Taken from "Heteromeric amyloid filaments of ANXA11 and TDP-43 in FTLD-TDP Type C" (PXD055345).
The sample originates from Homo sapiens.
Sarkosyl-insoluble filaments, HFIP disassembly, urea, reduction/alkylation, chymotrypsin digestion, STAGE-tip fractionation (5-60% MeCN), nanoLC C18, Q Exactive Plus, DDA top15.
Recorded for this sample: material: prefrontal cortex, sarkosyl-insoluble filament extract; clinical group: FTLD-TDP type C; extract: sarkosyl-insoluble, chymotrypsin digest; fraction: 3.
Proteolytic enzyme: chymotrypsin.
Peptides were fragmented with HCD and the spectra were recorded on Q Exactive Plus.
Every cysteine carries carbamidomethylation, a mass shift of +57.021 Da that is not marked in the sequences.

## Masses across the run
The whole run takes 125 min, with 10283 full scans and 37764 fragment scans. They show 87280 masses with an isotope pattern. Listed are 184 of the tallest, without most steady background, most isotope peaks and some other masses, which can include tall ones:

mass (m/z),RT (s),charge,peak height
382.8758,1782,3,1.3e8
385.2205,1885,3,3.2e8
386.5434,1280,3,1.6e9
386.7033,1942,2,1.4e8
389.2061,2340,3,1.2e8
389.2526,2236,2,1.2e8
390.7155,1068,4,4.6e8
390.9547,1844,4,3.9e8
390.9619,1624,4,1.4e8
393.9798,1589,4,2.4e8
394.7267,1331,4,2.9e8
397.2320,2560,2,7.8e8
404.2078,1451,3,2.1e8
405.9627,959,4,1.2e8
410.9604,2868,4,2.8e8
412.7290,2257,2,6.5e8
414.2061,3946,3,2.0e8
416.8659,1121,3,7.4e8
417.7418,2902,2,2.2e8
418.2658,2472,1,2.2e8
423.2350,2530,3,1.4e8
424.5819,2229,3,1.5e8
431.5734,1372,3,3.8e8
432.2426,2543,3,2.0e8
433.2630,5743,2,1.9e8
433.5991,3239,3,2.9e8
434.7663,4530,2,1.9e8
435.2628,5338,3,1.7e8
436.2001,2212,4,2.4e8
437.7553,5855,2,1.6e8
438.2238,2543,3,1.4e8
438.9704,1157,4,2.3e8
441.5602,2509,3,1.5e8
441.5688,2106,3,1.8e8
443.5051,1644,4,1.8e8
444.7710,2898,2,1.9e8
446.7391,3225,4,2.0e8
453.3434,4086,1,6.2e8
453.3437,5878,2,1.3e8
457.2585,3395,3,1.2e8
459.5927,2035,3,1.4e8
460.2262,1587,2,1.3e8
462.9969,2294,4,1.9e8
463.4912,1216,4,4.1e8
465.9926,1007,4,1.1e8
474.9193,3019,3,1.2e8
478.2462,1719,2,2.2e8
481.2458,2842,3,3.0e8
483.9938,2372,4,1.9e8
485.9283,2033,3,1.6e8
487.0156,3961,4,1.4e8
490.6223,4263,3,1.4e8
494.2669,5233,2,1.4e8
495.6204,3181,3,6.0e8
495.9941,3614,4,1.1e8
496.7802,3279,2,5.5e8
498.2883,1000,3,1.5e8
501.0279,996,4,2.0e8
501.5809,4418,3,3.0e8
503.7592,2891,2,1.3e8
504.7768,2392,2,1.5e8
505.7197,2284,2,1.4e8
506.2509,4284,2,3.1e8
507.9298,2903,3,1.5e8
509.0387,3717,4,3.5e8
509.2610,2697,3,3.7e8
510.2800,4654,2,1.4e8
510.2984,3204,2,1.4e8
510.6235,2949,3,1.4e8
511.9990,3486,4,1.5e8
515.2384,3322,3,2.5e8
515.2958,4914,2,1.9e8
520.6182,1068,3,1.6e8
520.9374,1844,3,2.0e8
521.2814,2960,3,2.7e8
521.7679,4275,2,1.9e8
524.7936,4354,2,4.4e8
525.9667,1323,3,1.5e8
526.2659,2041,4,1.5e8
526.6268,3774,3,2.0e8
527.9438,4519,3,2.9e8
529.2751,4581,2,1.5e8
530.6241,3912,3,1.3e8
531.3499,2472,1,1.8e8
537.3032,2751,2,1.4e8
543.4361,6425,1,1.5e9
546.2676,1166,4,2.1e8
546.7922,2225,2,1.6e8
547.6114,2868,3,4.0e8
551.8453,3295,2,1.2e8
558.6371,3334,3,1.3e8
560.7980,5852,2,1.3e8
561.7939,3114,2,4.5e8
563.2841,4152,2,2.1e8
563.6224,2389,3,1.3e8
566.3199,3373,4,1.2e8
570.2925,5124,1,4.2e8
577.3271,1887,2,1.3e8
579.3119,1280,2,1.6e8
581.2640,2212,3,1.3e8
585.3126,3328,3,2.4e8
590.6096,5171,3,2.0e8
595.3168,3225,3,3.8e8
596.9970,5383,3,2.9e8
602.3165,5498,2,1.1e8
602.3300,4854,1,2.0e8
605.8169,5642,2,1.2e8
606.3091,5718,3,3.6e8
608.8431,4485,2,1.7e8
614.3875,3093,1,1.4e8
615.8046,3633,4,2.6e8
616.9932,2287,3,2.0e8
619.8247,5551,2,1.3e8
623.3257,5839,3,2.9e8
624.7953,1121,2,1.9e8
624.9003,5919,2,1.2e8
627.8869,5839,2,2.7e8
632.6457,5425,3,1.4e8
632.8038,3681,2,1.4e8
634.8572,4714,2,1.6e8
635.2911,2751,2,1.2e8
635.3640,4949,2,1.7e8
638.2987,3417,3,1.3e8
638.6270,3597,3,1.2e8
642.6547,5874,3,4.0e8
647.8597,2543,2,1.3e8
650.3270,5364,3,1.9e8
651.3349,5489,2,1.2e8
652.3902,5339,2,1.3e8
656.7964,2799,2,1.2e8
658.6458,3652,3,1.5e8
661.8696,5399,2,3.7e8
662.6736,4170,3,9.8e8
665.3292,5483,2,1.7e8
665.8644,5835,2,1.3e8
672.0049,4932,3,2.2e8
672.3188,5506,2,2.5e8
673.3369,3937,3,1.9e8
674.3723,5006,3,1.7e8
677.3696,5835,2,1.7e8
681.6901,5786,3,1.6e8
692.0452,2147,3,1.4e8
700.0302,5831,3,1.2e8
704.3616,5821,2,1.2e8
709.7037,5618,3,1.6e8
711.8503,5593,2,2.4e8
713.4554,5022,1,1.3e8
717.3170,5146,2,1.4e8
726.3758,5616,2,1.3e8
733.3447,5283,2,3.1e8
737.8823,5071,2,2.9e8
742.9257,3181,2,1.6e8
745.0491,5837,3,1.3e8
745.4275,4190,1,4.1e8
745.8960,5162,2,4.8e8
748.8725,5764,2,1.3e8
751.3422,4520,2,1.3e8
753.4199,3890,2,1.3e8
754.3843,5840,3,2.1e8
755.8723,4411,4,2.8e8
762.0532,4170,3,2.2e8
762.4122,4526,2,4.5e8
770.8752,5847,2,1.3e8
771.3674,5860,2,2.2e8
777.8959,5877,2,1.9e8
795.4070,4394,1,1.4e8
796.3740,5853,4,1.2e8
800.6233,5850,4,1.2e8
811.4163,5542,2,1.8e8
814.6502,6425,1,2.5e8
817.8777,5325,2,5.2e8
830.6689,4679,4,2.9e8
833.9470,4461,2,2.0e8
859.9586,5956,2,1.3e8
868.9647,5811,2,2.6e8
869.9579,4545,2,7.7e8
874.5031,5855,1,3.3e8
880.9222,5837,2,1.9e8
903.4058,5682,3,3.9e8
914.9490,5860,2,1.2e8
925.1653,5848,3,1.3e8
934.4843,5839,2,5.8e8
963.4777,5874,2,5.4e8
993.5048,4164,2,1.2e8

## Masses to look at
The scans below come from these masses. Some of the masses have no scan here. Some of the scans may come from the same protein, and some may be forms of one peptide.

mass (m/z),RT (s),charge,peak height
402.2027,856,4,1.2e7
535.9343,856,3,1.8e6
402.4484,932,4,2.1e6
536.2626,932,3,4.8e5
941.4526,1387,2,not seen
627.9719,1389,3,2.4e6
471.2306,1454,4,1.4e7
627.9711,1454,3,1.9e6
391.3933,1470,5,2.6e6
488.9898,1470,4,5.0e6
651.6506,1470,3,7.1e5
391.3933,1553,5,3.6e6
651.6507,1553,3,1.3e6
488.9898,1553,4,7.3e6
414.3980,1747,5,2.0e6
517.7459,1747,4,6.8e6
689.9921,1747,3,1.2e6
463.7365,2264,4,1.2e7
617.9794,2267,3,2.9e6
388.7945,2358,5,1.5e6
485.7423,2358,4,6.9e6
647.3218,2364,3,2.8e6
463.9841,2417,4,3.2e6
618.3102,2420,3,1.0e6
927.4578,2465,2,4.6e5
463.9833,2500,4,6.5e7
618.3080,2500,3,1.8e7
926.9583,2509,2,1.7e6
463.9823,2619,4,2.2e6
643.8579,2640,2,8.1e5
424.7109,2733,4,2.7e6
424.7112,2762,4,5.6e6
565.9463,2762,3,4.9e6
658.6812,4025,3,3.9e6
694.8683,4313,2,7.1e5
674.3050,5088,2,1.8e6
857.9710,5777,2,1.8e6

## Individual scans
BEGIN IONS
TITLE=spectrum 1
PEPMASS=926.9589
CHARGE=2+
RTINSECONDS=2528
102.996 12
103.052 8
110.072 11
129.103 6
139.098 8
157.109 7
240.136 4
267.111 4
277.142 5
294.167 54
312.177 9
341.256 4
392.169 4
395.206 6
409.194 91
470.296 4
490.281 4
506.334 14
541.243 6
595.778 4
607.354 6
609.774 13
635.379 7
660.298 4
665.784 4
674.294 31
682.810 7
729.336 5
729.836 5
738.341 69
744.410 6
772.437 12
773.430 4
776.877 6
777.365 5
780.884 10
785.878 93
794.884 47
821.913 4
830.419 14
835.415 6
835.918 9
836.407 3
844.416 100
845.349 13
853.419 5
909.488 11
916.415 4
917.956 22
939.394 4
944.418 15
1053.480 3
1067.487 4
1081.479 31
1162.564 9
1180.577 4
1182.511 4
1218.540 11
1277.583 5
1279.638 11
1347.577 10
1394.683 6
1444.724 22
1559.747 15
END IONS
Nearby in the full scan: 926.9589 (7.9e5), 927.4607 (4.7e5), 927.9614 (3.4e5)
Sequence: RHDSGYEVHHQ[+0.9840]KLVF [99%]
Source protein: Amyloid-beta precursor protein (APP, P05067)
Peak annotations: 844.416 (b14 2+), 785.878 (b13-H2O 2+), 409.194 (b3), 738.341 (b12 2+), 294.167 (b2), 794.884 (b13 2+), 1081.479 (b9), 674.294 (b11 2+), 917.956 (parent-H2O 2+), 1444.724 (y12), 1559.747 (y13), 944.418 (b8), 506.334 (y4), 845.349 (b7), 609.774 (b10 2+), 772.437 (y6), 909.488 (y7), 1218.540 (b10), 110.072 (imm. H), 1347.577 (b11), 835.918 (b14-H2O 2+ isotope), 635.379 (y5), 395.206 (int HQ[+0.9840]K), 835.415 (b14-H2O 2+), 541.243 (b9 2+), 729.836 (b12-NH3 2+), 277.142 (b2-NH3), 729.336 (b12-H2O 2+), 267.111 (int HQ[+0.9840]), 392.169 (b3-NH3), 470.296 (int Q[+0.9840]KLV), 665.784 (b11-NH3 2+), 341.256 (int KLV), 1053.480 (a9)

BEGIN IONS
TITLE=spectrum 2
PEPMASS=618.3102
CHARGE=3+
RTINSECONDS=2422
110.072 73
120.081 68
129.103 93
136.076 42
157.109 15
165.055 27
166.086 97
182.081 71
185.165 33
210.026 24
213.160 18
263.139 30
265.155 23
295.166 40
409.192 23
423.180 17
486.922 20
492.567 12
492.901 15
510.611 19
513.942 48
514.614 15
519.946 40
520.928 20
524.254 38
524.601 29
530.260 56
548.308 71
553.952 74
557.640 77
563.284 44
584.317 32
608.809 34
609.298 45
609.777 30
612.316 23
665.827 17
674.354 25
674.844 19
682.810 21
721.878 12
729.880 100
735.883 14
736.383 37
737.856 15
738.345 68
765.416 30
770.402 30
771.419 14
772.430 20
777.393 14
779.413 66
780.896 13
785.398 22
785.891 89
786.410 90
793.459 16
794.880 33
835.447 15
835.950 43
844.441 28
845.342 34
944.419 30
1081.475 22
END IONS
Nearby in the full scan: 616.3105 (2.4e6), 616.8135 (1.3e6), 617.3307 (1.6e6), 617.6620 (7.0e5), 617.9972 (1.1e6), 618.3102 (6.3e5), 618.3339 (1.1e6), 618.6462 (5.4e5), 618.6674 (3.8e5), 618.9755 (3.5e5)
The same neutral mass as scan 1, at another charge, but 2 min earlier. The peaks in common include scan 1's b3, b7, b8, b9, b10 2+, b12 2+, b13 2+ and y6.
Sequence: RHDSGYEVHHQ[+0.9840]KLVF [95%]
Source protein: Amyloid-beta precursor protein (APP, P05067)
Peak annotations: 166.086 (y1), 785.891 (b13-H2O 2+), 110.072 (imm. H), 120.081 (imm. F), 738.345 (b12 2+), 136.076 (imm. Y), 845.342 (b7), 794.880 (b13 2+), 944.419 (b8), 609.777 (b10 2+), 265.155 (y2), 409.192 (b3), 1081.475 (b9), 772.430 (y6), 423.180 (b7 2+)

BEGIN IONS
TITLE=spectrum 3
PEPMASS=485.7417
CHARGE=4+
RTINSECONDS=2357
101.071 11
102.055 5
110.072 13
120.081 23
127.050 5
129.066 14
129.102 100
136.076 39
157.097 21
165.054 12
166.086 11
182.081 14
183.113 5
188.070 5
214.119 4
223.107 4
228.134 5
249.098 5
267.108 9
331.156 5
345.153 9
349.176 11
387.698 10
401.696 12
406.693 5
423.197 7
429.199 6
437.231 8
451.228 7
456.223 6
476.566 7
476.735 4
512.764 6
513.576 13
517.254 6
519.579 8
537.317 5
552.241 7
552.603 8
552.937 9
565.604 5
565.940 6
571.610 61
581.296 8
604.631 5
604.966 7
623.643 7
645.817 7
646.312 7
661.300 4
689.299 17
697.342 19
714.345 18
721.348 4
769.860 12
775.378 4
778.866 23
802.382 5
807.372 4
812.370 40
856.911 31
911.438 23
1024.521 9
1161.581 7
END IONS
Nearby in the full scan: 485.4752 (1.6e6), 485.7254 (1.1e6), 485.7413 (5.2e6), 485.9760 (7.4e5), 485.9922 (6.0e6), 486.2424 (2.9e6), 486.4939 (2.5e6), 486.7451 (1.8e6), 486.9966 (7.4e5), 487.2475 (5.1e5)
Sequence: AGVGVEHEHLVDCARKY [99%]
Source protein: Mitochondrial-processing peptidase subunit alpha (PMPCA, Q10713)
Peak annotations: 129.102 (int GV-CO), 571.610 (y14 3+), 812.370 (y6), 136.076 (imm. Y), 856.911 (y14 2+), 911.438 (y7), 778.866 (y12 2+), 157.097 (int GV), 697.342 (y5), 714.345 (y11 2+), 129.066 (b2), 182.081 (y1), 110.072 (imm. H), 769.860 (y12-H2O 2+), 349.176 (y5 2+), 101.071 (a2), 267.108 (int EH), 1024.521 (y8), 552.937 (y13 3+ isotope), 581.296 (y9 2+), 519.579 (y12 3+), 552.603 (y13 3+), 1161.581 (y9), 604.966 (y15 3+ isotope), 476.566 (y11 3+), 623.643 (y16 3+), 423.197 (int GVEH), 645.817 (y10 2+), 517.254 (int HEHL), 456.223 (y7 2+), 512.764 (y8 2+), 604.631 (y15 3+), 406.693 (y6 2+), 537.317 (y4), 102.055 (imm. E), 249.098 (int EH-H2O), 228.134 (b3), 214.119 (int GVG), 807.372 (b15-NH3 2+)

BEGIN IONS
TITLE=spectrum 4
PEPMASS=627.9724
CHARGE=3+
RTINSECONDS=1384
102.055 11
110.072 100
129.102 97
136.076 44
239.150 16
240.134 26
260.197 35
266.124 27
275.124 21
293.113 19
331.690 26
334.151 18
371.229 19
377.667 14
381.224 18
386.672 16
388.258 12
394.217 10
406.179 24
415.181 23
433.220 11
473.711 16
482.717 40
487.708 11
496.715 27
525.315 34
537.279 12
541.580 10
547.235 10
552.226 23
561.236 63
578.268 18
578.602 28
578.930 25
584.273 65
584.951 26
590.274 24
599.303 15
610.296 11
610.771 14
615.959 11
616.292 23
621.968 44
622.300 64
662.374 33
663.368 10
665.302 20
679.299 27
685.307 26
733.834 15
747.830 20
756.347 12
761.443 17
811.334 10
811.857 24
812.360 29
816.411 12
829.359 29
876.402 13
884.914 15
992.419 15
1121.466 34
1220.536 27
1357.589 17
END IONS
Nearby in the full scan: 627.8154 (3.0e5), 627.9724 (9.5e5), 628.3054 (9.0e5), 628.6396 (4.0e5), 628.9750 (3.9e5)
Sequence: EFRHDSGYEVHHQKL [99%]
Source protein: Amyloid-beta precursor protein (APP, P05067)
Peak annotations: 110.072 (imm. H), 622.300 (parent-NH3 3+), 561.236 (b9 2+), 136.076 (imm. Y), 621.968 (parent-H2O 3+), 260.197 (y2), 525.315 (y4), 1121.466 (b9), 662.374 (y5), 812.360 (b13 2+ isotope), 829.359 (b7), 496.715 (b8 2+), 1220.536 (b10), 266.124 (int HQ), 679.299 (b11 2+), 685.307 (b5), 331.690 (y5 2+), 811.857 (b13 2+), 406.179 (b7-H2O 2+), 552.226 (b9-H2O 2+), 415.181 (b7 2+), 275.124 (int HH), 747.830 (b12 2+), 293.113 (int YE), 371.229 (y3-NH3), 334.151 (b5-H2O 2+), 381.224 (y6 2+), 761.443 (y6), 1357.589 (b11), 386.672 (b6 2+), 992.419 (b8), 599.303 (y10 2+), 610.771 (b10 2+), 377.667 (b6-H2O 2+), 388.258 (y3), 487.708 (b8-H2O 2+), 433.220 (b3), 102.055 (a1), 394.217 (int HQK)

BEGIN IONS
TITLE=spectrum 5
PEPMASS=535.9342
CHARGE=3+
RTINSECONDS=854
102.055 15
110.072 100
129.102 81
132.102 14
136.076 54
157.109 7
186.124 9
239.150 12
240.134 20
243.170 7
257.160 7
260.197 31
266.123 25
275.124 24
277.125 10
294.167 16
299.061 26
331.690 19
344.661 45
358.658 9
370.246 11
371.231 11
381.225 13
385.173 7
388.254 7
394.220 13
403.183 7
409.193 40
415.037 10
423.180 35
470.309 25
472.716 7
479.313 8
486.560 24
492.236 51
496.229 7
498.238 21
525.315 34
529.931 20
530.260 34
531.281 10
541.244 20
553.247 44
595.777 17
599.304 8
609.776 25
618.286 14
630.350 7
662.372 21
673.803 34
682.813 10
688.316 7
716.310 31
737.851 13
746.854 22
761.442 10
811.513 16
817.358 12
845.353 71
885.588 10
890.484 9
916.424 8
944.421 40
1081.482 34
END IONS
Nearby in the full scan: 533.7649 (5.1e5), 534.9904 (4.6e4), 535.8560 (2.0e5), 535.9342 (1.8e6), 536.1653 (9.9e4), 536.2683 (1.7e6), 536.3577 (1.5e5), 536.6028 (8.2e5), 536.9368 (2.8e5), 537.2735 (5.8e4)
Against scan 4, this peptide measures about 276.11 Da lighter. Recurring here: that scan's y2, y3, y4, y5, y5 2+, y6, y6 2+ and y10 2+. Moved by the same mass, divided by the ion's charge: that scan's b5 to 409.193 (b3 here), b7 to 553.247 (b5 here), b7 2+ to 277.125 (b5 2+ here), b8 to 716.310 (b6 here), b8 2+ to 358.658 (b6 2+ here).
Sequence: RHDSGYEVHHQKL [99%]
Source protein: Amyloid-beta precursor protein (APP, P05067)
Peak annotations: 110.072 (imm. H), 845.353 (b7), 136.076 (imm. Y), 553.247 (b5), 944.421 (b8), 409.193 (b3), 423.180 (b7 2+), 1081.482 (b9), 530.260 (parent-NH3 3+), 673.803 (b11 2+), 525.315 (y4), 716.310 (b6), 260.197 (y2), 266.123 (int HQ), 609.776 (b10 2+), 275.124 (int HH), 662.372 (y5), 541.244 (b9 2+), 529.931 (parent-H2O 3+), 331.690 (y5 2+), 294.167 (b2), 102.055 (imm. E), 132.102 (y1), 394.220 (int HQK), 737.851 (b12 2+), 381.225 (y6 2+), 817.358 (a7), 370.246 (y3-H2O), 371.231 (y3-NH3), 761.442 (y6), 277.125 (b5 2+), 531.281 (int HHQK), 890.484 (y7), 358.658 (b6 2+), 916.424 (a8), 599.304 (y10 2+), 688.316 (a6), 496.229 (b4), 388.254 (y3), 403.183 (int HHQ), 243.170 (y2-NH3), 257.160 (int QK), 472.716 (b8 2+)

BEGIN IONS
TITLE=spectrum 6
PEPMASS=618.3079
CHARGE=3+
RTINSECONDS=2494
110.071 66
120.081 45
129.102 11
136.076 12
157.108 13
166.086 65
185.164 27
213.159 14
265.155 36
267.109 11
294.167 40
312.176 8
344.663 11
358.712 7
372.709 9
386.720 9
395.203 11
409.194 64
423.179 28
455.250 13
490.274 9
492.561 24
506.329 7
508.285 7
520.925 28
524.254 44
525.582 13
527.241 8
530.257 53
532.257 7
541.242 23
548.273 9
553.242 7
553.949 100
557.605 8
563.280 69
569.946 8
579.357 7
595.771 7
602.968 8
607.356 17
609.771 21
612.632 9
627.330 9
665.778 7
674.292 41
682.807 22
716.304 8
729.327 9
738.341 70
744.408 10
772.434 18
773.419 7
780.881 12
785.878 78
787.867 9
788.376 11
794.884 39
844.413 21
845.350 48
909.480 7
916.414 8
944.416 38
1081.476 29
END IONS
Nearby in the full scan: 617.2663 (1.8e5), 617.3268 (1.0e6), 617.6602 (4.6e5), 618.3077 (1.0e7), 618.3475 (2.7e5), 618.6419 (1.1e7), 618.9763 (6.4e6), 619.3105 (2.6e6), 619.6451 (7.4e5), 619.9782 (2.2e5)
The same neutral mass as scan 1, at another charge. Recurring here: that scan's b10 2+, b11 2+, b12 2+, b13 2+, b14 2+, y4, y6 and y7.
Sequence: RHDSGYEVHHQ[+0.9840]KLVF [99%]
Source protein: Amyloid-beta precursor protein (APP, P05067)
Peak annotations: 785.878 (b13-H2O 2+), 738.341 (b12 2+), 110.071 (imm. H), 166.086 (y1), 409.194 (b3), 845.350 (b7), 120.081 (imm. F), 674.292 (b11 2+), 294.167 (b2), 794.884 (b13 2+), 944.416 (b8), 265.155 (y2), 1081.476 (b9), 423.179 (b7 2+), 185.164 (int LV-CO), 541.242 (b9 2+), 609.771 (b10 2+), 844.413 (b14 2+), 772.434 (y6), 213.159 (int LV), 455.250 (y7 2+), 136.076 (imm. Y), 395.203 (int HQ[+0.9840]K), 267.109 (int HQ[+0.9840]), 386.720 (y6 2+), 612.632 (parent-NH3 3+), 729.327 (b12-H2O 2+), 716.304 (b6), 553.242 (b5), 532.257 (int HHQ[+0.9840]K), 909.480 (y7), 508.285 (int HQ[+0.9840]KL), 665.778 (b11-NH3 2+), 506.329 (y4)

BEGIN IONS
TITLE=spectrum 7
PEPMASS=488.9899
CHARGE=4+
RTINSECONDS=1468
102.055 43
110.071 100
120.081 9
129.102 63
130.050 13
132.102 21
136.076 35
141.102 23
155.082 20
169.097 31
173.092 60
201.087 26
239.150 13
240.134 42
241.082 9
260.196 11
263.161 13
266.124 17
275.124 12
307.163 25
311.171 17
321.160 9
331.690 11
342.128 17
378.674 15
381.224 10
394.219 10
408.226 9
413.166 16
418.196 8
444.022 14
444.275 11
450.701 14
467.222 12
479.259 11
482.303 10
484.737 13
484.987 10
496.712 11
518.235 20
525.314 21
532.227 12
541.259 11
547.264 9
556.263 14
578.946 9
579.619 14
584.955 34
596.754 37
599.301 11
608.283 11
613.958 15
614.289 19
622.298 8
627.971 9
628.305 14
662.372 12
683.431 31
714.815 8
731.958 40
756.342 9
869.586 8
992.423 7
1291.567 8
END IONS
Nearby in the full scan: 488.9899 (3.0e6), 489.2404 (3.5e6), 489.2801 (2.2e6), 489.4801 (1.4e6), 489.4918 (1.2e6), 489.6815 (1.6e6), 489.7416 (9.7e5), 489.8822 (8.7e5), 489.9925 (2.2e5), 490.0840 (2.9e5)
Compared with scan 4, this peptide measures about 71.04 Da heavier. Recurring here: scan 4's y2, y4, y5, y5 2+, y6 2+ and y10 2+. Moved by the same mass, divided by the ion's charge: scan 4's b5 to 756.342 (b6 here), b7 2+ to 450.701 (b8 2+ here), b8 2+ to 532.227 (b9 2+ here), b9 2+ to 596.754 (b10 2+ here), b10 to 1291.567 (b11 here).
Sequence: AEFRHDSGYEVHHQKL [99%]
Source protein: Amyloid-beta precursor protein (APP, P05067)
Peak annotations: 110.071 (imm. H), 173.092 (a2), 102.055 (imm. E), 596.754 (b10 2+), 136.076 (imm. Y), 584.955 (y14 3+), 201.087 (b2), 525.314 (y4), 132.102 (y1), 266.124 (int HQ), 378.674 (b6 2+), 556.263 (int FRHD), 628.305 (y15 3+ isotope), 450.701 (b8 2+), 484.737 (parent-NH3 4+), 263.161 (y4 2+), 275.124 (int HH), 532.227 (b9 2+), 662.372 (y5), 260.196 (y2), 331.690 (y5 2+), 599.301 (y10 2+), 484.987 (parent-NH3 4+ isotope), 394.219 (int HQK), 381.224 (y6 2+), 120.081 (imm. F), 627.971 (y15 3+), 756.342 (b6), 321.160 (b5 2+), 714.815 (b12 2+), 1291.567 (b11)

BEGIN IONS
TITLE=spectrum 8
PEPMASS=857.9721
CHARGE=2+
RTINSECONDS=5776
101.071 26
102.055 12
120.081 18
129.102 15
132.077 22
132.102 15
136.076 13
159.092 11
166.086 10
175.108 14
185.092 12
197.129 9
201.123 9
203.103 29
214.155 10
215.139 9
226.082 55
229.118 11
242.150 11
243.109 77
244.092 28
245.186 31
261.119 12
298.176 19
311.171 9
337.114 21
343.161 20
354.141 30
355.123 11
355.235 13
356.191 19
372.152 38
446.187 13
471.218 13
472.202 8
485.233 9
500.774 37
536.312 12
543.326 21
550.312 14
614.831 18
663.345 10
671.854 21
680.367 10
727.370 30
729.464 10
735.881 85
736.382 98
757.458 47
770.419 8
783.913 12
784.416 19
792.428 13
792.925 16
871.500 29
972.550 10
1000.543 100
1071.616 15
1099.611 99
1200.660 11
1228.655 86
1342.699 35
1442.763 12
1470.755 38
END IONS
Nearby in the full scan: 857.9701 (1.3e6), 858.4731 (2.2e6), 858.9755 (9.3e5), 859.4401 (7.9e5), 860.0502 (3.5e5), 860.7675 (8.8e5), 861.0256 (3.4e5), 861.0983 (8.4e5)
Sequence: TTIARTINEVENQIL [99%]
Source protein: Alpha-actinin-1 (ACTN1, P12814) (or a close relative)
Peak annotations: 1000.543 (b9), 1099.611 (b10), 736.382 (b13 2+ isotope), 1228.655 (b11), 735.881 (b13 2+), 243.109 (int NQ), 226.082 (int NE-H2O), 757.458 (b7), 1470.755 (b13), 372.152 (int ENQ), 500.774 (b9 2+), 1342.699 (b12), 245.186 (y2), 727.370 (b13-NH3 2+), 354.141 (int ENQ-H2O), 871.500 (b8), 203.103 (b2), 244.092 (int NE), 101.071 (imm. Q), 543.326 (b5), 671.854 (b12 2+), 343.161 (int NEV), 356.191 (int NQI), 298.176 (b3-H2O), 784.416 (b14-NH3 2+ isotope), 614.831 (b11 2+), 792.925 (b14 2+ isotope), 1071.616 (a10), 132.102 (y1), 175.108 (a2), 550.312 (b10 2+), 355.235 (y3-H2O), 792.428 (b14 2+), 471.218 (int VENQ), 102.055 (imm. E), 1442.763 (a13), 185.092 (b2-H2O), 783.913 (b14-NH3 2+), 229.118 (int EV), 242.150 (int QI), 1200.660 (a11), 729.464 (a7), 214.155 (int QI-CO), 972.550 (a9), 663.345 (b12-NH3 2+), 197.129 (int TI-H2O), 485.233 (int ENQI), 215.139 (int TI), 201.123 (int EV-CO), 472.202 (int NEVE)

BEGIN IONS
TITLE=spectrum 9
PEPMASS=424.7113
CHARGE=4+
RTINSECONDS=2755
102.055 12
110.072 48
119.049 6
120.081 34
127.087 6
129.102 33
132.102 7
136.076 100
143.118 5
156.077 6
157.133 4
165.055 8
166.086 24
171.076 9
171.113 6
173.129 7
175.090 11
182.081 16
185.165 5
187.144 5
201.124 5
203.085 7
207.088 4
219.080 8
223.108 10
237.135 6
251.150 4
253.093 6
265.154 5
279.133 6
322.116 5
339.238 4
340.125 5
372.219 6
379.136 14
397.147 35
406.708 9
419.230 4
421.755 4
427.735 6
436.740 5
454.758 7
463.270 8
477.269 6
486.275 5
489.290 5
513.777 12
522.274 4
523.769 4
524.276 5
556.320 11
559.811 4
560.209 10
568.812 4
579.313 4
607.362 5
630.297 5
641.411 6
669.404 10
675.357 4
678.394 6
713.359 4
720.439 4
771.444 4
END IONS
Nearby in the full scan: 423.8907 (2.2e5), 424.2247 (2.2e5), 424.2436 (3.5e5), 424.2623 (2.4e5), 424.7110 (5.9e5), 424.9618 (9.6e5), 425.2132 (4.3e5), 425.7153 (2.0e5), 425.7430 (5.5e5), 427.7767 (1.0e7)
Sequence: HDSGYEVHHQKLVF [99%]
Source protein: Amyloid-beta precursor protein (APP, P05067)
Peak annotations: 136.076 (imm. Y), 110.072 (imm. H), 397.147 (b4), 120.081 (imm. F), 166.086 (y1), 379.136 (b4-H2O), 102.055 (imm. E), 560.209 (b5), 454.758 (y7 2+), 253.093 (b2), 237.135 (int VH), 322.116 (b3-H2O), 265.154 (y2), 340.125 (b3), 568.812 (y9 2+), 771.444 (y6), 559.811 (y9-H2O 2+), 713.359 (y12-H2O 2+)

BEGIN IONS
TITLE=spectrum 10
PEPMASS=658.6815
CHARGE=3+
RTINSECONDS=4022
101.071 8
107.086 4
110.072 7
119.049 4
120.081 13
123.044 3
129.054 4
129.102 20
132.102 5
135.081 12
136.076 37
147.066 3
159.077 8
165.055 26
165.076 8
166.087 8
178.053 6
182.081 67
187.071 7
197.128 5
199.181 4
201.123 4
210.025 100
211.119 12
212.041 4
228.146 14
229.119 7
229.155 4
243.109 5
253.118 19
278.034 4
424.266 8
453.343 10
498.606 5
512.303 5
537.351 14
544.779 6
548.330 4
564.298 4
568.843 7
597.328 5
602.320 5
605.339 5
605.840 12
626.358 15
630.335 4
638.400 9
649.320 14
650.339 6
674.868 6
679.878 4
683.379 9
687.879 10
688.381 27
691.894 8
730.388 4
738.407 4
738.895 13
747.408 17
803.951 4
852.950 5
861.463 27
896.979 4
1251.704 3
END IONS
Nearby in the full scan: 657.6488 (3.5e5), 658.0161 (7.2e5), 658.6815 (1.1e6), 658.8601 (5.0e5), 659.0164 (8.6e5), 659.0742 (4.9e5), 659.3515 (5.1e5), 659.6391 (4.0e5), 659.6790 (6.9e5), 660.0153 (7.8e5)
Sequence: ARPVLTKEQLDNQLDAY [99%]
Source protein: Chromatin target of PRMT1 protein (CHTOP, Q9Y3Y2)
Peak annotations: 182.081 (y1), 136.076 (imm. Y), 861.463 (b15 2+), 253.118 (y2), 747.408 (b13 2+), 626.358 (b11 2+), 228.146 (b2), 537.351 (b5), 738.895 (b13-NH3 2+), 211.119 (b2-NH3), 683.379 (b12 2+), 638.400 (b6), 424.266 (b4), 159.077 (int DA-CO), 101.071 (imm. Q), 229.119 (int LD), 187.071 (int DA), 568.843 (b10 2+), 674.868 (b12-NH3 2+), 512.303 (b9 2+), 852.950 (b15-NH3 2+), 243.109 (int NQ), 197.128 (int PV), 896.979 (b16 2+), 738.407 (b13-H2O 2+), 201.123 (int LD-CO), 803.951 (b14 2+), 1251.704 (b11)

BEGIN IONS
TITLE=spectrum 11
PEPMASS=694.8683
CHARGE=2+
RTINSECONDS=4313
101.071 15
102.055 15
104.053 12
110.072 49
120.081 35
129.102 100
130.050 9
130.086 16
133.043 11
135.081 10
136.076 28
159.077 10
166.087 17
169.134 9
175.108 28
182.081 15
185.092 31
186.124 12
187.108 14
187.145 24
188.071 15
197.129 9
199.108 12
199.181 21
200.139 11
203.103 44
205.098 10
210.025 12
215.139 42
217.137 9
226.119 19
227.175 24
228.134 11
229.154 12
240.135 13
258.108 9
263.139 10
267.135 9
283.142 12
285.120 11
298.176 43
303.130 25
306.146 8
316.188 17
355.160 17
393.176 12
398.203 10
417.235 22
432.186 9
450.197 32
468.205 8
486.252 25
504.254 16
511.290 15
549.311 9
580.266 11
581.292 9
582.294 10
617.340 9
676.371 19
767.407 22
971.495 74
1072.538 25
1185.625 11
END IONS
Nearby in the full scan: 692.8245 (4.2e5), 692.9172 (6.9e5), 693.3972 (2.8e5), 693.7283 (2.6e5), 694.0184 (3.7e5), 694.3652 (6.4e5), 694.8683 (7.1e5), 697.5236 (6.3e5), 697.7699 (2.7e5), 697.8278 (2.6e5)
Sequence: TTITPQEINGKW at M+1 [99%]
Source protein: Alpha-actinin-1 (ACTN1, P12814)
Peak annotations: 971.495 (y8), 203.103 (b2), 298.176 (b3-H2O), 185.092 (b2-H2O), 175.108 (a2), 486.252 (y8 2+), 1072.538 (y9), 417.235 (b4), 316.188 (b3), 355.160 (int PQE), 504.254 (y4), 102.055 (imm. E), 101.071 (imm. Q), 1185.625 (y10), 205.098 (y1), 617.340 (y5)

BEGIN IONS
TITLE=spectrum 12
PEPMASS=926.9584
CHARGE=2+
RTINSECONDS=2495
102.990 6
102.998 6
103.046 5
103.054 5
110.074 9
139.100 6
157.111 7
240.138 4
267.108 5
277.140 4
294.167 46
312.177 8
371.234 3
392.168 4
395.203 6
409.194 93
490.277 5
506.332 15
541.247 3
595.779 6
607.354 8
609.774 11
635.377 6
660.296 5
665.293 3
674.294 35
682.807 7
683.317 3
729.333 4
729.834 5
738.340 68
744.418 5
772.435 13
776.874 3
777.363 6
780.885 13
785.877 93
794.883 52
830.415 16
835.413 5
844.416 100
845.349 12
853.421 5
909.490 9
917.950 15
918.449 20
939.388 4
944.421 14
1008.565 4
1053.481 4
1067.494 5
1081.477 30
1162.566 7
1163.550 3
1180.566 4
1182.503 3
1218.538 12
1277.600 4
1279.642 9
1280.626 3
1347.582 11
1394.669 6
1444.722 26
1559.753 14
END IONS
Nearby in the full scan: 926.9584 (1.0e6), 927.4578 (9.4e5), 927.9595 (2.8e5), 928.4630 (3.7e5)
The same neutral mass as scan 6, in a different charge state and at about the same time. Shared peaks include scan 6's b10 2+, b11 2+, b12 2+, b13 2+, b14 2+, y4, y6 and y7.
Sequence: RHDSGYEVHHQ[+0.9840]KLVF [99%]
Source protein: Amyloid-beta precursor protein (APP, P05067)
Peak annotations: 844.416 (b14 2+), 785.877 (b13-H2O 2+), 409.194 (b3), 738.340 (b12 2+), 794.883 (b13 2+), 294.167 (b2), 674.294 (b11 2+), 1081.477 (b9), 1444.722 (y12), 918.449 (parent-NH3 2+), 917.950 (parent-H2O 2+), 506.332 (y4), 944.421 (b8), 1559.753 (y13), 772.435 (y6), 1218.538 (b10), 845.349 (b7), 609.774 (b10 2+), 1347.582 (b11), 110.074 (imm. H), 909.490 (y7), 635.377 (y5), 395.203 (int HQ[+0.9840]K), 267.108 (int HQ[+0.9840]), 835.413 (b14-H2O 2+), 729.834 (b12-NH3 2+), 1008.565 (y8), 729.333 (b12-H2O 2+), 392.168 (b3-NH3), 1053.481 (a9), 277.140 (b2-NH3), 541.247 (b9 2+), 665.293 (b11-H2O 2+)

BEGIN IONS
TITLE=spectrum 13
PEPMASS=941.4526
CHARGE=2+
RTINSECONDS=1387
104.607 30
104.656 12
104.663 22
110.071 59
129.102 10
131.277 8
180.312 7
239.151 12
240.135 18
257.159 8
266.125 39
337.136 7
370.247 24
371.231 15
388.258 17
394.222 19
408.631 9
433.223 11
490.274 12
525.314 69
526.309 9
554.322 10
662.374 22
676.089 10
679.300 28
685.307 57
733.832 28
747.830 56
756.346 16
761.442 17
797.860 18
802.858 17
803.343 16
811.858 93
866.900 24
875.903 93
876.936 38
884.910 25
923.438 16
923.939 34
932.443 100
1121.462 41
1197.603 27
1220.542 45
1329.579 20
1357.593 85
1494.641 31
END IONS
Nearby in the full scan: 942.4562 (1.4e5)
The same neutral mass as scan 4, at another charge and at about the same time. Recurring here: that scan's b11, b11 2+, b12 2+, b13 2+, y3, y4, y5 and y6.
Sequence: EFRHDSGYEVHHQKL [99%]
Source protein: Amyloid-beta precursor protein (APP, P05067)
Peak annotations: 932.443 (parent-H2O 2+), 811.858 (b13 2+), 875.903 (b14 2+), 1357.593 (b11), 525.314 (y4), 110.071 (imm. H), 685.307 (b5), 747.830 (b12 2+), 1220.542 (b10), 1121.462 (b9), 266.125 (int HQ), 876.936 (y14 2+), 1494.641 (b12), 679.300 (b11 2+), 1197.603 (y10), 370.247 (y3-H2O), 866.900 (b14-H2O 2+), 662.374 (y5), 394.222 (int HQK), 388.258 (y3), 802.858 (b13-H2O 2+), 761.442 (y6), 803.343 (b13-NH3 2+), 371.231 (y3-NH3), 433.223 (b3), 257.159 (int QK)

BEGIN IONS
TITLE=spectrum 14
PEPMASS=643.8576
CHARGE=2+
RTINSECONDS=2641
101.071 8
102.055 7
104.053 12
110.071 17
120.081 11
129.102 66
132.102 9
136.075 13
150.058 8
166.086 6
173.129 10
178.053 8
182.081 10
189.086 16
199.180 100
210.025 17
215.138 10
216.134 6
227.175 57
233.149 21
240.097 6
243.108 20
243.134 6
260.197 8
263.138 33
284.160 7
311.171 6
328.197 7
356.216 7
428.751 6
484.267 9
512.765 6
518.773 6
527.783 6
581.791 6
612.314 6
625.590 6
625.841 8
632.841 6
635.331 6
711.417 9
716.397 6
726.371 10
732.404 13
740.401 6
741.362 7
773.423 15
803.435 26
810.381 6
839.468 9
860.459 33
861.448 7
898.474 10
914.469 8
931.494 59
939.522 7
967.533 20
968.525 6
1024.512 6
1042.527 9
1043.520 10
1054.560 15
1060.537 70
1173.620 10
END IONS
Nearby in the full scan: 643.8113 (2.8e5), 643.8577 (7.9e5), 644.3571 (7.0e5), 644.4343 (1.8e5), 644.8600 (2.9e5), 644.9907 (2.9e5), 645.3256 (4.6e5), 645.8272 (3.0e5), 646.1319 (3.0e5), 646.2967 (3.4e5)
Sequence: LLEQARQQSTL [99%]
Source protein: Histone deacetylase 5 (HDAC5, Q9UQL6)
Peak annotations: 199.180 (a2), 1060.537 (y9), 931.494 (y8), 227.175 (b2), 803.435 (y7), 233.149 (y2), 967.533 (b8), 189.086 (int ST), 1054.560 (b9), 732.404 (y6), 215.138 (y2-H2O), 1043.520 (y9-NH3), 1173.620 (y10), 711.417 (b6), 839.468 (b7), 132.102 (y1), 1042.527 (y9-H2O), 101.071 (imm. Q), 914.469 (y8-NH3), 102.055 (imm. E), 356.216 (b3), 243.134 (int LE), 527.783 (b9 2+), 518.773 (b9-H2O 2+)

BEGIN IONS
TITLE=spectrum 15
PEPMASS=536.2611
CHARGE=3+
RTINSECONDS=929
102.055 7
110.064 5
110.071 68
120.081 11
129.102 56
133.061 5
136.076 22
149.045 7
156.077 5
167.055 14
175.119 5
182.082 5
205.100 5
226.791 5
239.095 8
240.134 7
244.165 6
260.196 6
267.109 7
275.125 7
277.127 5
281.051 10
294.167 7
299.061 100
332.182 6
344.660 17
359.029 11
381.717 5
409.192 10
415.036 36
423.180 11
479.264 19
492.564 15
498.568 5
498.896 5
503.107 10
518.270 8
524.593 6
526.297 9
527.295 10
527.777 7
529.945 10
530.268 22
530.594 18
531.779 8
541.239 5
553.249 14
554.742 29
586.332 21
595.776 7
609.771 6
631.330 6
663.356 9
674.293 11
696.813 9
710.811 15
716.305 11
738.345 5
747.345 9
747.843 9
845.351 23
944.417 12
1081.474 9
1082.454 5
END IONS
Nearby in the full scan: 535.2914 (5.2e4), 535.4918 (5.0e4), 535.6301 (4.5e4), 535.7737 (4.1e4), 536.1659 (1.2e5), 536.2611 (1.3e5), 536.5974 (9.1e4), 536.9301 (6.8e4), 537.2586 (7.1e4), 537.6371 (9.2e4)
Compared with scan 5, this peptide measures about 0.98 Da heavier. Recurring here: scan 5's b6, b7, b7 2+, b8, b9, b9 2+, b10 2+ and y2. Shifted by that mass, divided by the ion's charge: that scan's b11 2+ to 674.293, b12 2+ to 738.345, y4 to 526.297, y5 to 663.356, y5 2+ to 332.182.
Sequence: RHDSGYEVHHQ[+0.9840]KL [98%]
Source protein: Amyloid-beta precursor protein (APP, P05067)
Peak annotations: 110.071 (imm. H), 845.351 (b7), 136.076 (imm. Y), 553.249 (b5), 944.417 (b8), 674.293 (b11 2+), 716.305 (b6), 423.180 (b7 2+), 409.192 (b3), 526.297 (y4), 1081.474 (b9), 663.356 (y5), 294.167 (b2), 102.055 (imm. E), 260.196 (y2), 609.771 (b10 2+), 332.182 (y5 2+), 205.100 (b3 2+), 738.345 (b12 2+), 381.717 (y6 2+), 277.127 (b5 2+), 541.239 (b9 2+)

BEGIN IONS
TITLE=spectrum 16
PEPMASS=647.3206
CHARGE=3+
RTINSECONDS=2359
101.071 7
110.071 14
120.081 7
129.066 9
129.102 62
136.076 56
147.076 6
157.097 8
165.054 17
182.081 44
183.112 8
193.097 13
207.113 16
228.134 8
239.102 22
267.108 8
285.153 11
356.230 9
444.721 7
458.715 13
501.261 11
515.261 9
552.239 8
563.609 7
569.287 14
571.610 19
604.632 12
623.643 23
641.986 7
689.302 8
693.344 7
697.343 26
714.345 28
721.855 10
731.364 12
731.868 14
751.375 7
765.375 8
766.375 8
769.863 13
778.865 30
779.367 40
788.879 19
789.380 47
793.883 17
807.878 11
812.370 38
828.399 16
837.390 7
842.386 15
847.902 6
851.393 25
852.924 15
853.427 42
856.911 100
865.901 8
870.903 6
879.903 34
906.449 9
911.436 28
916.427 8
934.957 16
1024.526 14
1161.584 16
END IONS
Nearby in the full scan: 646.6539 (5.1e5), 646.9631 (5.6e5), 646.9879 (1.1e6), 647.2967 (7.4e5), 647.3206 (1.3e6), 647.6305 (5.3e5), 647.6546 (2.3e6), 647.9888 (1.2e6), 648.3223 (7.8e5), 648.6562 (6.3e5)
The same neutral mass as scan 3, in a different charge state and at about the same time. Shared peaks include scan 3's y8, y9, y11 2+, y12 2+, y14 2+, y14 3+, y15 3+ and y16 3+.
Sequence: AGVGVEHEHLVDCARKY [99%]
Source protein: Mitochondrial-processing peptidase subunit alpha (PMPCA, Q10713)
Peak annotations: 856.911 (y14 2+), 129.102 (int GV-CO), 136.076 (imm. Y), 182.081 (y1), 779.367 (b8), 812.370 (y6), 778.865 (y12 2+), 911.436 (y7), 714.345 (y11 2+), 697.343 (y5), 623.643 (y16 3+), 571.610 (y14 3+), 828.399 (y13 2+), 1161.584 (y9), 934.957 (y16 2+), 110.071 (imm. H), 1024.526 (y8), 769.863 (y12-H2O 2+), 458.715 (b9 2+), 604.632 (y15 3+), 285.153 (b4), 515.261 (b10 2+), 129.066 (b2), 906.449 (y15 2+), 228.134 (b3), 267.108 (int EH), 916.427 (b9), 157.097 (int GV), 101.071 (a2), 751.375 (a8), 147.076 (y2-NH3 2+), 847.902 (y14-H2O 2+)

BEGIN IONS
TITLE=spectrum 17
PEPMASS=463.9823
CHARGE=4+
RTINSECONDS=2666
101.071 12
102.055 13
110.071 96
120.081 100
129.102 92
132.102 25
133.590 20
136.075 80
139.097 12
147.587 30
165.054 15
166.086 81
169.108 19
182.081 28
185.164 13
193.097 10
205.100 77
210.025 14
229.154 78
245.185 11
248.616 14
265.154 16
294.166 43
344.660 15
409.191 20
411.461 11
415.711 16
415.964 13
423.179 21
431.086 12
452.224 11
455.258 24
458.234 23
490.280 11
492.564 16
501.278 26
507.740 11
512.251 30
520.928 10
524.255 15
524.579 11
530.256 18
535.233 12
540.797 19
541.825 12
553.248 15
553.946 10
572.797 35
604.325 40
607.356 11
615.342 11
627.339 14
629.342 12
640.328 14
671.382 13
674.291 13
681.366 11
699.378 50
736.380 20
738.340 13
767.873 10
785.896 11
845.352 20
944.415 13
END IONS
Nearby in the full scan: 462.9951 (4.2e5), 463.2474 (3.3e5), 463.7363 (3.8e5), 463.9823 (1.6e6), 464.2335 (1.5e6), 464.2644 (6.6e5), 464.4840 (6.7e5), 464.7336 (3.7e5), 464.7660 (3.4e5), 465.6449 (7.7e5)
The same neutral mass as scan 6, at another charge, but 3 min later. Recurring here: scan 6's b5, b7, b7 2+, b8, b11 2+, b12 2+, y1 and y2.
Sequence: RHDSGYEVHHQ[+0.9840]KLVF [95%]
Source protein: Amyloid-beta precursor protein (APP, P05067)
Peak annotations: 120.081 (imm. F), 110.071 (imm. H), 166.086 (y1), 136.075 (imm. Y), 205.100 (b3 2+), 294.166 (b2), 147.587 (b2 2+), 423.179 (b7 2+), 845.352 (b7), 409.191 (b3), 530.256 (b13 3+), 265.154 (y2), 492.564 (b12 3+), 553.248 (b5), 248.616 (b4 2+), 944.415 (b8), 674.291 (b11 2+), 738.340 (b12 2+), 102.055 (imm. E), 535.233 (b5-H2O)

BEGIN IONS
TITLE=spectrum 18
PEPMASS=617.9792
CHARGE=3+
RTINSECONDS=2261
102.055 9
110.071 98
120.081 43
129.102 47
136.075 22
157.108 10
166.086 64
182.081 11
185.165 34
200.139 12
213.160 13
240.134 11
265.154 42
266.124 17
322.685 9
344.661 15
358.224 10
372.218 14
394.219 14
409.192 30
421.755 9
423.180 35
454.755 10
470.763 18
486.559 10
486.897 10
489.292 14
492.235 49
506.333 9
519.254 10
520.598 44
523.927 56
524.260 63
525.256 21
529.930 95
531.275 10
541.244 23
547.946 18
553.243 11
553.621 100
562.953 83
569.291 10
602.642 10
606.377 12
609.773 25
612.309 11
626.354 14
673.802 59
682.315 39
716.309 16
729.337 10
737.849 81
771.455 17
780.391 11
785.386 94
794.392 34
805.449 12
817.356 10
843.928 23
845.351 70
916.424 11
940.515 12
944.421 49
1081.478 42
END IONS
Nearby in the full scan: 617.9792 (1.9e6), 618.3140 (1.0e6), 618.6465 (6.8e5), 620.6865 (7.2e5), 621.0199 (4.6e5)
Compared with scan 17, the neutral mass is about 0.98 Da lighter. Recurring here: that scan's b3, b5, b7, b7 2+, b8, y1 and y2. Shifted by that mass, divided by the ion's charge: scan 17's b11 2+ to 673.802, b12 2+ to 737.849.
Sequence: RHDSGYEVHHQKLVF [99%]
Source protein: Amyloid-beta precursor protein (APP, P05067)
Peak annotations: 110.071 (imm. H), 785.386 (b13-H2O 2+), 737.849 (b12 2+), 845.351 (b7), 166.086 (y1), 673.802 (b11 2+), 944.421 (b8), 120.081 (imm. F), 1081.478 (b9), 265.154 (y2), 423.180 (b7 2+), 185.165 (int LV-CO), 794.392 (b13 2+), 409.192 (b3), 609.773 (b10 2+), 541.244 (b9 2+), 843.928 (b14 2+), 136.075 (imm. Y), 525.256 (a5), 266.124 (int HQ), 771.455 (y6), 716.309 (b6), 394.219 (int HQK), 213.160 (int LV), 612.309 (parent-NH3 3+), 916.424 (a8), 553.243 (b5), 454.755 (y7 2+), 531.275 (int HHQK), 729.337 (b12-NH3 2+), 817.356 (a7), 506.333 (y4), 102.055 (imm. E)

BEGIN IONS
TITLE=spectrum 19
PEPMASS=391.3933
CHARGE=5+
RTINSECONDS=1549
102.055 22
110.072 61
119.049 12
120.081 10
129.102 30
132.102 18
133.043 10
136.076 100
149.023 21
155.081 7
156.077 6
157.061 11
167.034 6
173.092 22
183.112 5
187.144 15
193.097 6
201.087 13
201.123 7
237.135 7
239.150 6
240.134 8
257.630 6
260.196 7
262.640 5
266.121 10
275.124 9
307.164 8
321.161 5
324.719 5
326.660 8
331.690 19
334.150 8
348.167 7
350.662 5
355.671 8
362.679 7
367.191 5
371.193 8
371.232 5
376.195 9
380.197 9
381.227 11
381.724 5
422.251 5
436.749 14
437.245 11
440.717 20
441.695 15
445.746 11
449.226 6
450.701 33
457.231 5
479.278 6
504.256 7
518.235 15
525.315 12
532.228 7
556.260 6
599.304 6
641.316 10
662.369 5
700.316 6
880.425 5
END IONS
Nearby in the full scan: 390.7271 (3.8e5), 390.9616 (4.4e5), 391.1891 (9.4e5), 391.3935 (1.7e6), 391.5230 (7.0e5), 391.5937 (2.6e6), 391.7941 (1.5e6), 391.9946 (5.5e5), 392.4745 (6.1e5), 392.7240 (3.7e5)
The same neutral mass as scan 7, at another charge. Shared peaks include scan 7's b9 2+, y1, y2, y4, y5, y5 2+, y6 2+ and y10 2+.
Sequence: AEFRHDSGYEVHHQKL [99%]
Source protein: Amyloid-beta precursor protein (APP, P05067)
Peak annotations: 136.076 (imm. Y), 110.072 (imm. H), 450.701 (b8 2+), 102.055 (imm. E), 173.092 (a2), 331.690 (y5 2+), 132.102 (y1), 441.695 (b8-H2O 2+), 201.087 (b2), 525.315 (y4), 445.746 (y7 2+), 381.227 (y6 2+), 641.316 (b5), 120.081 (imm. F), 275.124 (int HH), 504.256 (b4), 532.228 (b9 2+), 260.196 (y2), 237.135 (int VH), 556.260 (int FRHD), 599.304 (y10 2+), 662.369 (y5), 321.161 (b5 2+), 371.232 (y3-NH3)

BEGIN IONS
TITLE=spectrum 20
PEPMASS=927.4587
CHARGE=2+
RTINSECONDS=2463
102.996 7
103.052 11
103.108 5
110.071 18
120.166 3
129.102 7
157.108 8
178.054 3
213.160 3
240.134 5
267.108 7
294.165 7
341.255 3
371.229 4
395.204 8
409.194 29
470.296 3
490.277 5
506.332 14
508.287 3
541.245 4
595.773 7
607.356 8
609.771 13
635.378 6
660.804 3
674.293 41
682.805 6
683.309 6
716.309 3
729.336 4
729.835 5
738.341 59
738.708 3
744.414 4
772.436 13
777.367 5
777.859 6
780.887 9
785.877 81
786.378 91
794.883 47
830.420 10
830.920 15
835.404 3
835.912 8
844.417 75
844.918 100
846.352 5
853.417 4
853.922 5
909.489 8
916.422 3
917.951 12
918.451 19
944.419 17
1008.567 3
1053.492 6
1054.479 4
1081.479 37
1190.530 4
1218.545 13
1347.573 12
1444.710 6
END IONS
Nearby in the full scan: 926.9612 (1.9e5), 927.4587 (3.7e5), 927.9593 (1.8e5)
Sequence: RHDSGYEVHHQ[+0.9840]KLVF at M+1 [90%]
Source protein: Amyloid-beta precursor protein (APP, P05067)
Peak annotations: 844.918 (b14 2+ isotope), 786.378 (b13-NH3 2+), 785.877 (b13-H2O 2+), 844.417 (b14 2+), 738.341 (b12 2+), 794.883 (b13 2+), 674.293 (b11 2+), 1081.479 (b9), 409.194 (b3), 918.451 (parent-NH3 2+), 110.071 (imm. H), 944.419 (b8), 506.332 (y4), 1218.545 (b10), 772.436 (y6), 609.771 (b10 2+), 917.951 (parent-H2O 2+), 1347.573 (b11), 395.204 (int HQ[+0.9840]K), 835.912 (b14-NH3 2+), 909.489 (y7), 294.165 (b2), 267.108 (int HQ[+0.9840]), 635.378 (y5), 1444.710 (y12), 729.835 (b12-NH3 2+), 541.245 (b9 2+), 729.336 (b12-H2O 2+), 371.229 (int Q[+0.9840]KL), 835.404 (b14-H2O 2+), 470.296 (int Q[+0.9840]KLV), 916.422 (a8), 341.255 (int KLV), 508.287 (int HQ[+0.9840]KL), 716.309 (b6), 1008.567 (y8), 213.160 (int LV)

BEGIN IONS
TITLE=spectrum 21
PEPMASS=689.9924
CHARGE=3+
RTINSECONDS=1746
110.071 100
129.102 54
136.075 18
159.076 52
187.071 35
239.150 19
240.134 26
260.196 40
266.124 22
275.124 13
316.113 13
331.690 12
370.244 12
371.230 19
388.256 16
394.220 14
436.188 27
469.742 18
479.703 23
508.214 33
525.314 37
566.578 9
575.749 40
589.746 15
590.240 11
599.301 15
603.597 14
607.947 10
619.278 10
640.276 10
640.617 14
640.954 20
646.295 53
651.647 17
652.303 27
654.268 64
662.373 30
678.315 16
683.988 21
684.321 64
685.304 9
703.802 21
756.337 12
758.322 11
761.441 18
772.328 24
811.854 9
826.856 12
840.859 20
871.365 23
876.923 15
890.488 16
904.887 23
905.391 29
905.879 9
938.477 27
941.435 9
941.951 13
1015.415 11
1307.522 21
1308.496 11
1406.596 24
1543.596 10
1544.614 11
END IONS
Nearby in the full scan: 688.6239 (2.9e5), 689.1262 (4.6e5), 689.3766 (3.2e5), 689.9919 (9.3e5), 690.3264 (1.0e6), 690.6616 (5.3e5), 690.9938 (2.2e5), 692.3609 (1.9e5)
Relative to scan 7, the neutral mass is about 115.02 Da heavier. The peaks in common include scan 7's y2, y4, y5, y5 2+ and y10 2+. Shifted by that mass, divided by the ion's charge: scan 7's b2 to 316.113 (b3 here), b6 to 871.365 (b7 here), b6 2+ to 436.188 (b7 2+ here), b8 2+ to 508.214 (b9 2+ here), b9 2+ to 589.746 (b10 2+ here).
Sequence: DAEFRHDSGYEVHHQKL [99%]
Source protein: Amyloid-beta precursor protein (APP, P05067)
Peak annotations: 110.071 (imm. H), 684.321 (parent-NH3 3+), 654.268 (b11 2+), 159.076 (a2), 260.196 (y2), 525.314 (y4), 187.071 (b2), 508.214 (b9 2+), 662.373 (y5), 905.391 (b15 2+ isotope), 436.188 (b7 2+), 1406.596 (b12), 772.328 (b13 2+), 871.365 (b7), 904.887 (b15 2+), 479.703 (b8 2+), 266.124 (int HQ), 703.802 (b12 2+), 1307.522 (b11), 683.988 (parent-H2O 3+), 840.859 (b14 2+), 371.230 (y3-NH3), 136.075 (imm. Y), 761.441 (y6), 651.647 (y16 3+), 890.488 (y7), 388.256 (y3), 876.923 (y14 2+), 589.746 (b10 2+), 599.301 (y10 2+), 394.220 (int HQK), 316.113 (b3), 275.124 (int HH), 370.244 (y3-H2O), 331.690 (y5 2+), 756.337 (b6), 1015.415 (b9), 619.278 (b5)

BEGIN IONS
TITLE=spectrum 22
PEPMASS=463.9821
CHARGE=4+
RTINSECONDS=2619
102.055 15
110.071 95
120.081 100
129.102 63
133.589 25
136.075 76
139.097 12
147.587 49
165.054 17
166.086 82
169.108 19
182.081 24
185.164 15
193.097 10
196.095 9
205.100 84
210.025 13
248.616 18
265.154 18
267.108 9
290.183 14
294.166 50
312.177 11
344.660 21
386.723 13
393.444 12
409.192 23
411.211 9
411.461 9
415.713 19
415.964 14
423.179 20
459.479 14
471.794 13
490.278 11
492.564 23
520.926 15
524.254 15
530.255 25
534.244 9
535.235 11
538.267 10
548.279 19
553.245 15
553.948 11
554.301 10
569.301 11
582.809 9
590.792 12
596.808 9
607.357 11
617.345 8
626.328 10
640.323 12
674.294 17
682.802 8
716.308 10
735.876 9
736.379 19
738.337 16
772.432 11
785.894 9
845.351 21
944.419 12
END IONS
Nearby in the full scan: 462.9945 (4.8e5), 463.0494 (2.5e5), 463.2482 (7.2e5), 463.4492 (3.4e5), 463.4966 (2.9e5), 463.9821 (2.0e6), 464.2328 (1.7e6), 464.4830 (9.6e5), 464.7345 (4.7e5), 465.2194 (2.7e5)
Same precursor as scan 17. The peaks in common include scan 17's b7 2+, b8, b11 2+, b12 2+, b12 3+, b13 3+, y1 and y2.
Sequence: RHDSGYEVHHQ[+0.9840]KLVF [95%]
Source protein: Amyloid-beta precursor protein (APP, P05067)
Peak annotations: 120.081 (imm. F), 110.071 (imm. H), 205.100 (b3 2+), 166.086 (y1), 136.075 (imm. Y), 294.166 (b2), 147.587 (b2 2+), 530.255 (b13 3+), 409.192 (b3), 492.564 (b12 3+), 845.351 (b7), 423.179 (b7 2+), 248.616 (b4 2+), 265.154 (y2), 674.294 (b11 2+), 738.337 (b12 2+), 102.055 (imm. E), 553.245 (b5), 459.479 (parent-H2O 4+), 386.723 (y6 2+), 944.419 (b8), 569.301 (y9 2+), 772.432 (y6), 535.235 (b5-H2O), 716.308 (b6), 196.095 (b3-H2O 2+), 267.108 (int HQ[+0.9840])

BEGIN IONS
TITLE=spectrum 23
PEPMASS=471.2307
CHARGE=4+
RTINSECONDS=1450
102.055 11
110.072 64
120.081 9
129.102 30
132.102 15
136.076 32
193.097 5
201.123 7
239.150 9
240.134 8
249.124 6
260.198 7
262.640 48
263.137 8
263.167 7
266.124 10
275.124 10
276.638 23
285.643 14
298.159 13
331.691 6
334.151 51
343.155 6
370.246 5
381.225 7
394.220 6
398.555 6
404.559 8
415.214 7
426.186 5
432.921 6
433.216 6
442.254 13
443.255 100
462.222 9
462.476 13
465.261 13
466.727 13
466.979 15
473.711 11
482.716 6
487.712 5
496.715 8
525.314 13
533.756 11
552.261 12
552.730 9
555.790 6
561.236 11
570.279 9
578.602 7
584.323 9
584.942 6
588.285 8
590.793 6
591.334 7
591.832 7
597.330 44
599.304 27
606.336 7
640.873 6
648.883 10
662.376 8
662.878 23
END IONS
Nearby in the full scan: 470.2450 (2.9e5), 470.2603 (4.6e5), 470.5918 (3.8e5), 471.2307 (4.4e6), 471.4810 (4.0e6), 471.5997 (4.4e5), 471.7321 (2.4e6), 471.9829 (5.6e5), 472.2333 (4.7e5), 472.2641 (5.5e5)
Same neutral mass as scan 4, in a different charge state. Recurring here: that scan's b8 2+, b9 2+, y2, y4, y5, y5 2+, y6 2+ and y10 2+.
Sequence: EFRHDSGYEVHHQKL [99%]
Source protein: Amyloid-beta precursor protein (APP, P05067)
Peak annotations: 110.072 (imm. H), 334.151 (b5-H2O 2+), 136.076 (imm. Y), 599.304 (y10 2+), 276.638 (b4-H2O 2+), 132.102 (y1), 466.979 (parent-H2O 4+ isotope), 285.643 (b4 2+), 466.727 (parent-H2O 4+), 525.314 (y4), 561.236 (b9 2+), 102.055 (a1), 266.124 (int HQ), 275.124 (int HH), 570.279 (b4), 120.081 (imm. F), 496.715 (b8 2+), 662.376 (y5), 260.198 (y2), 381.225 (y6 2+), 415.214 (b3-H2O), 343.155 (b5 2+), 555.790 (y9 2+), 249.124 (a2), 590.793 (y10-NH3 2+), 331.691 (y5 2+), 433.216 (b3), 394.220 (int HQK), 487.712 (b8-H2O 2+), 370.246 (y3-H2O)

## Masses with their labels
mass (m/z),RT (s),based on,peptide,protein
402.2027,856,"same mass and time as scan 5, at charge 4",RHDSGYEVHHQKL,APP
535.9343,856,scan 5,RHDSGYEVHHQKL,APP
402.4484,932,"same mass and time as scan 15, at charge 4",RHDSGYEVHHQ[+0.9840]KL,APP
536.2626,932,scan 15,RHDSGYEVHHQ[+0.9840]KL,APP
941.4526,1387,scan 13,EFRHDSGYEVHHQKL,APP
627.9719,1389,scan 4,EFRHDSGYEVHHQKL,APP
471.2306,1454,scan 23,EFRHDSGYEVHHQKL,APP
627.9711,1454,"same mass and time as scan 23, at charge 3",EFRHDSGYEVHHQKL,APP
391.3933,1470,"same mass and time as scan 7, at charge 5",AEFRHDSGYEVHHQKL,APP
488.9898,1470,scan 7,AEFRHDSGYEVHHQKL,APP
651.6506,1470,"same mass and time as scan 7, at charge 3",AEFRHDSGYEVHHQKL,APP
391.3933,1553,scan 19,AEFRHDSGYEVHHQKL,APP
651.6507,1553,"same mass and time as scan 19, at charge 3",AEFRHDSGYEVHHQKL,APP
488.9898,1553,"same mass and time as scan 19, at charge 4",AEFRHDSGYEVHHQKL,APP
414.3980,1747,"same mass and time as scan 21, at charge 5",DAEFRHDSGYEVHHQKL,APP
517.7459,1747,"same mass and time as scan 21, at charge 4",DAEFRHDSGYEVHHQKL,APP
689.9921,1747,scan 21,DAEFRHDSGYEVHHQKL,APP
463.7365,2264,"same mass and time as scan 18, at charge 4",RHDSGYEVHHQKLVF,APP
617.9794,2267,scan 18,RHDSGYEVHHQKLVF,APP
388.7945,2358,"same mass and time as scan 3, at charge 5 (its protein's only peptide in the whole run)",AGVGVEHEHLVDCARKY,PMPCA (rests on one peptide)
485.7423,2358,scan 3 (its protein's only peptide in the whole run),AGVGVEHEHLVDCARKY,PMPCA (rests on one peptide)
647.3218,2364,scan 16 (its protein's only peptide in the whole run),AGVGVEHEHLVDCARKY,PMPCA (rests on one peptide)
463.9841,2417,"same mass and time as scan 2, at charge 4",RHDSGYEVHHQ[+0.9840]KLVF,APP
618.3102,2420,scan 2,RHDSGYEVHHQ[+0.9840]KLVF,APP
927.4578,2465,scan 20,RHDSGYEVHHQ[+0.9840]KLVF at M+1,APP
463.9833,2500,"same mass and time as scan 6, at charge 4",RHDSGYEVHHQ[+0.9840]KLVF,APP
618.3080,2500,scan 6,RHDSGYEVHHQ[+0.9840]KLVF,APP
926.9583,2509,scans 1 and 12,RHDSGYEVHHQ[+0.9840]KLVF,APP
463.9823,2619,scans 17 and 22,RHDSGYEVHHQ[+0.9840]KLVF,APP
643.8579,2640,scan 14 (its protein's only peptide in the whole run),LLEQARQQSTL,HDAC5 (rests on one peptide)
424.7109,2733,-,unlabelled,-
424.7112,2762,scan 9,HDSGYEVHHQKLVF,APP
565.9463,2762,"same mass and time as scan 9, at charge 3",HDSGYEVHHQKLVF,APP
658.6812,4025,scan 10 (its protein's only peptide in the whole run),ARPVLTKEQLDNQLDAY,CHTOP (rests on one peptide)
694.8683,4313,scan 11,TTITPQEINGKW at M+1,ACTN1
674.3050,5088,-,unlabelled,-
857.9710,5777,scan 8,TTIARTINEVENQIL,ACTN1 (or a close relative)

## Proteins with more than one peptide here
- Scans 1, 2, 4, 5, 6, 7, 9, 12, 13, 15, 17, 18, 19, 20, 21, 22 and 23: 6 peptides of Amyloid-beta precursor protein (APP, P05067). These scans cover residues 672-690 of its 770 residues.
- Scans 8 and 11: 2 peptides of Alpha-actinin-1 (ACTN1, P12814). These scans cover residues 593-604 and 722-736 of its 892 residues. 1 of the peptides could also come from a close relative.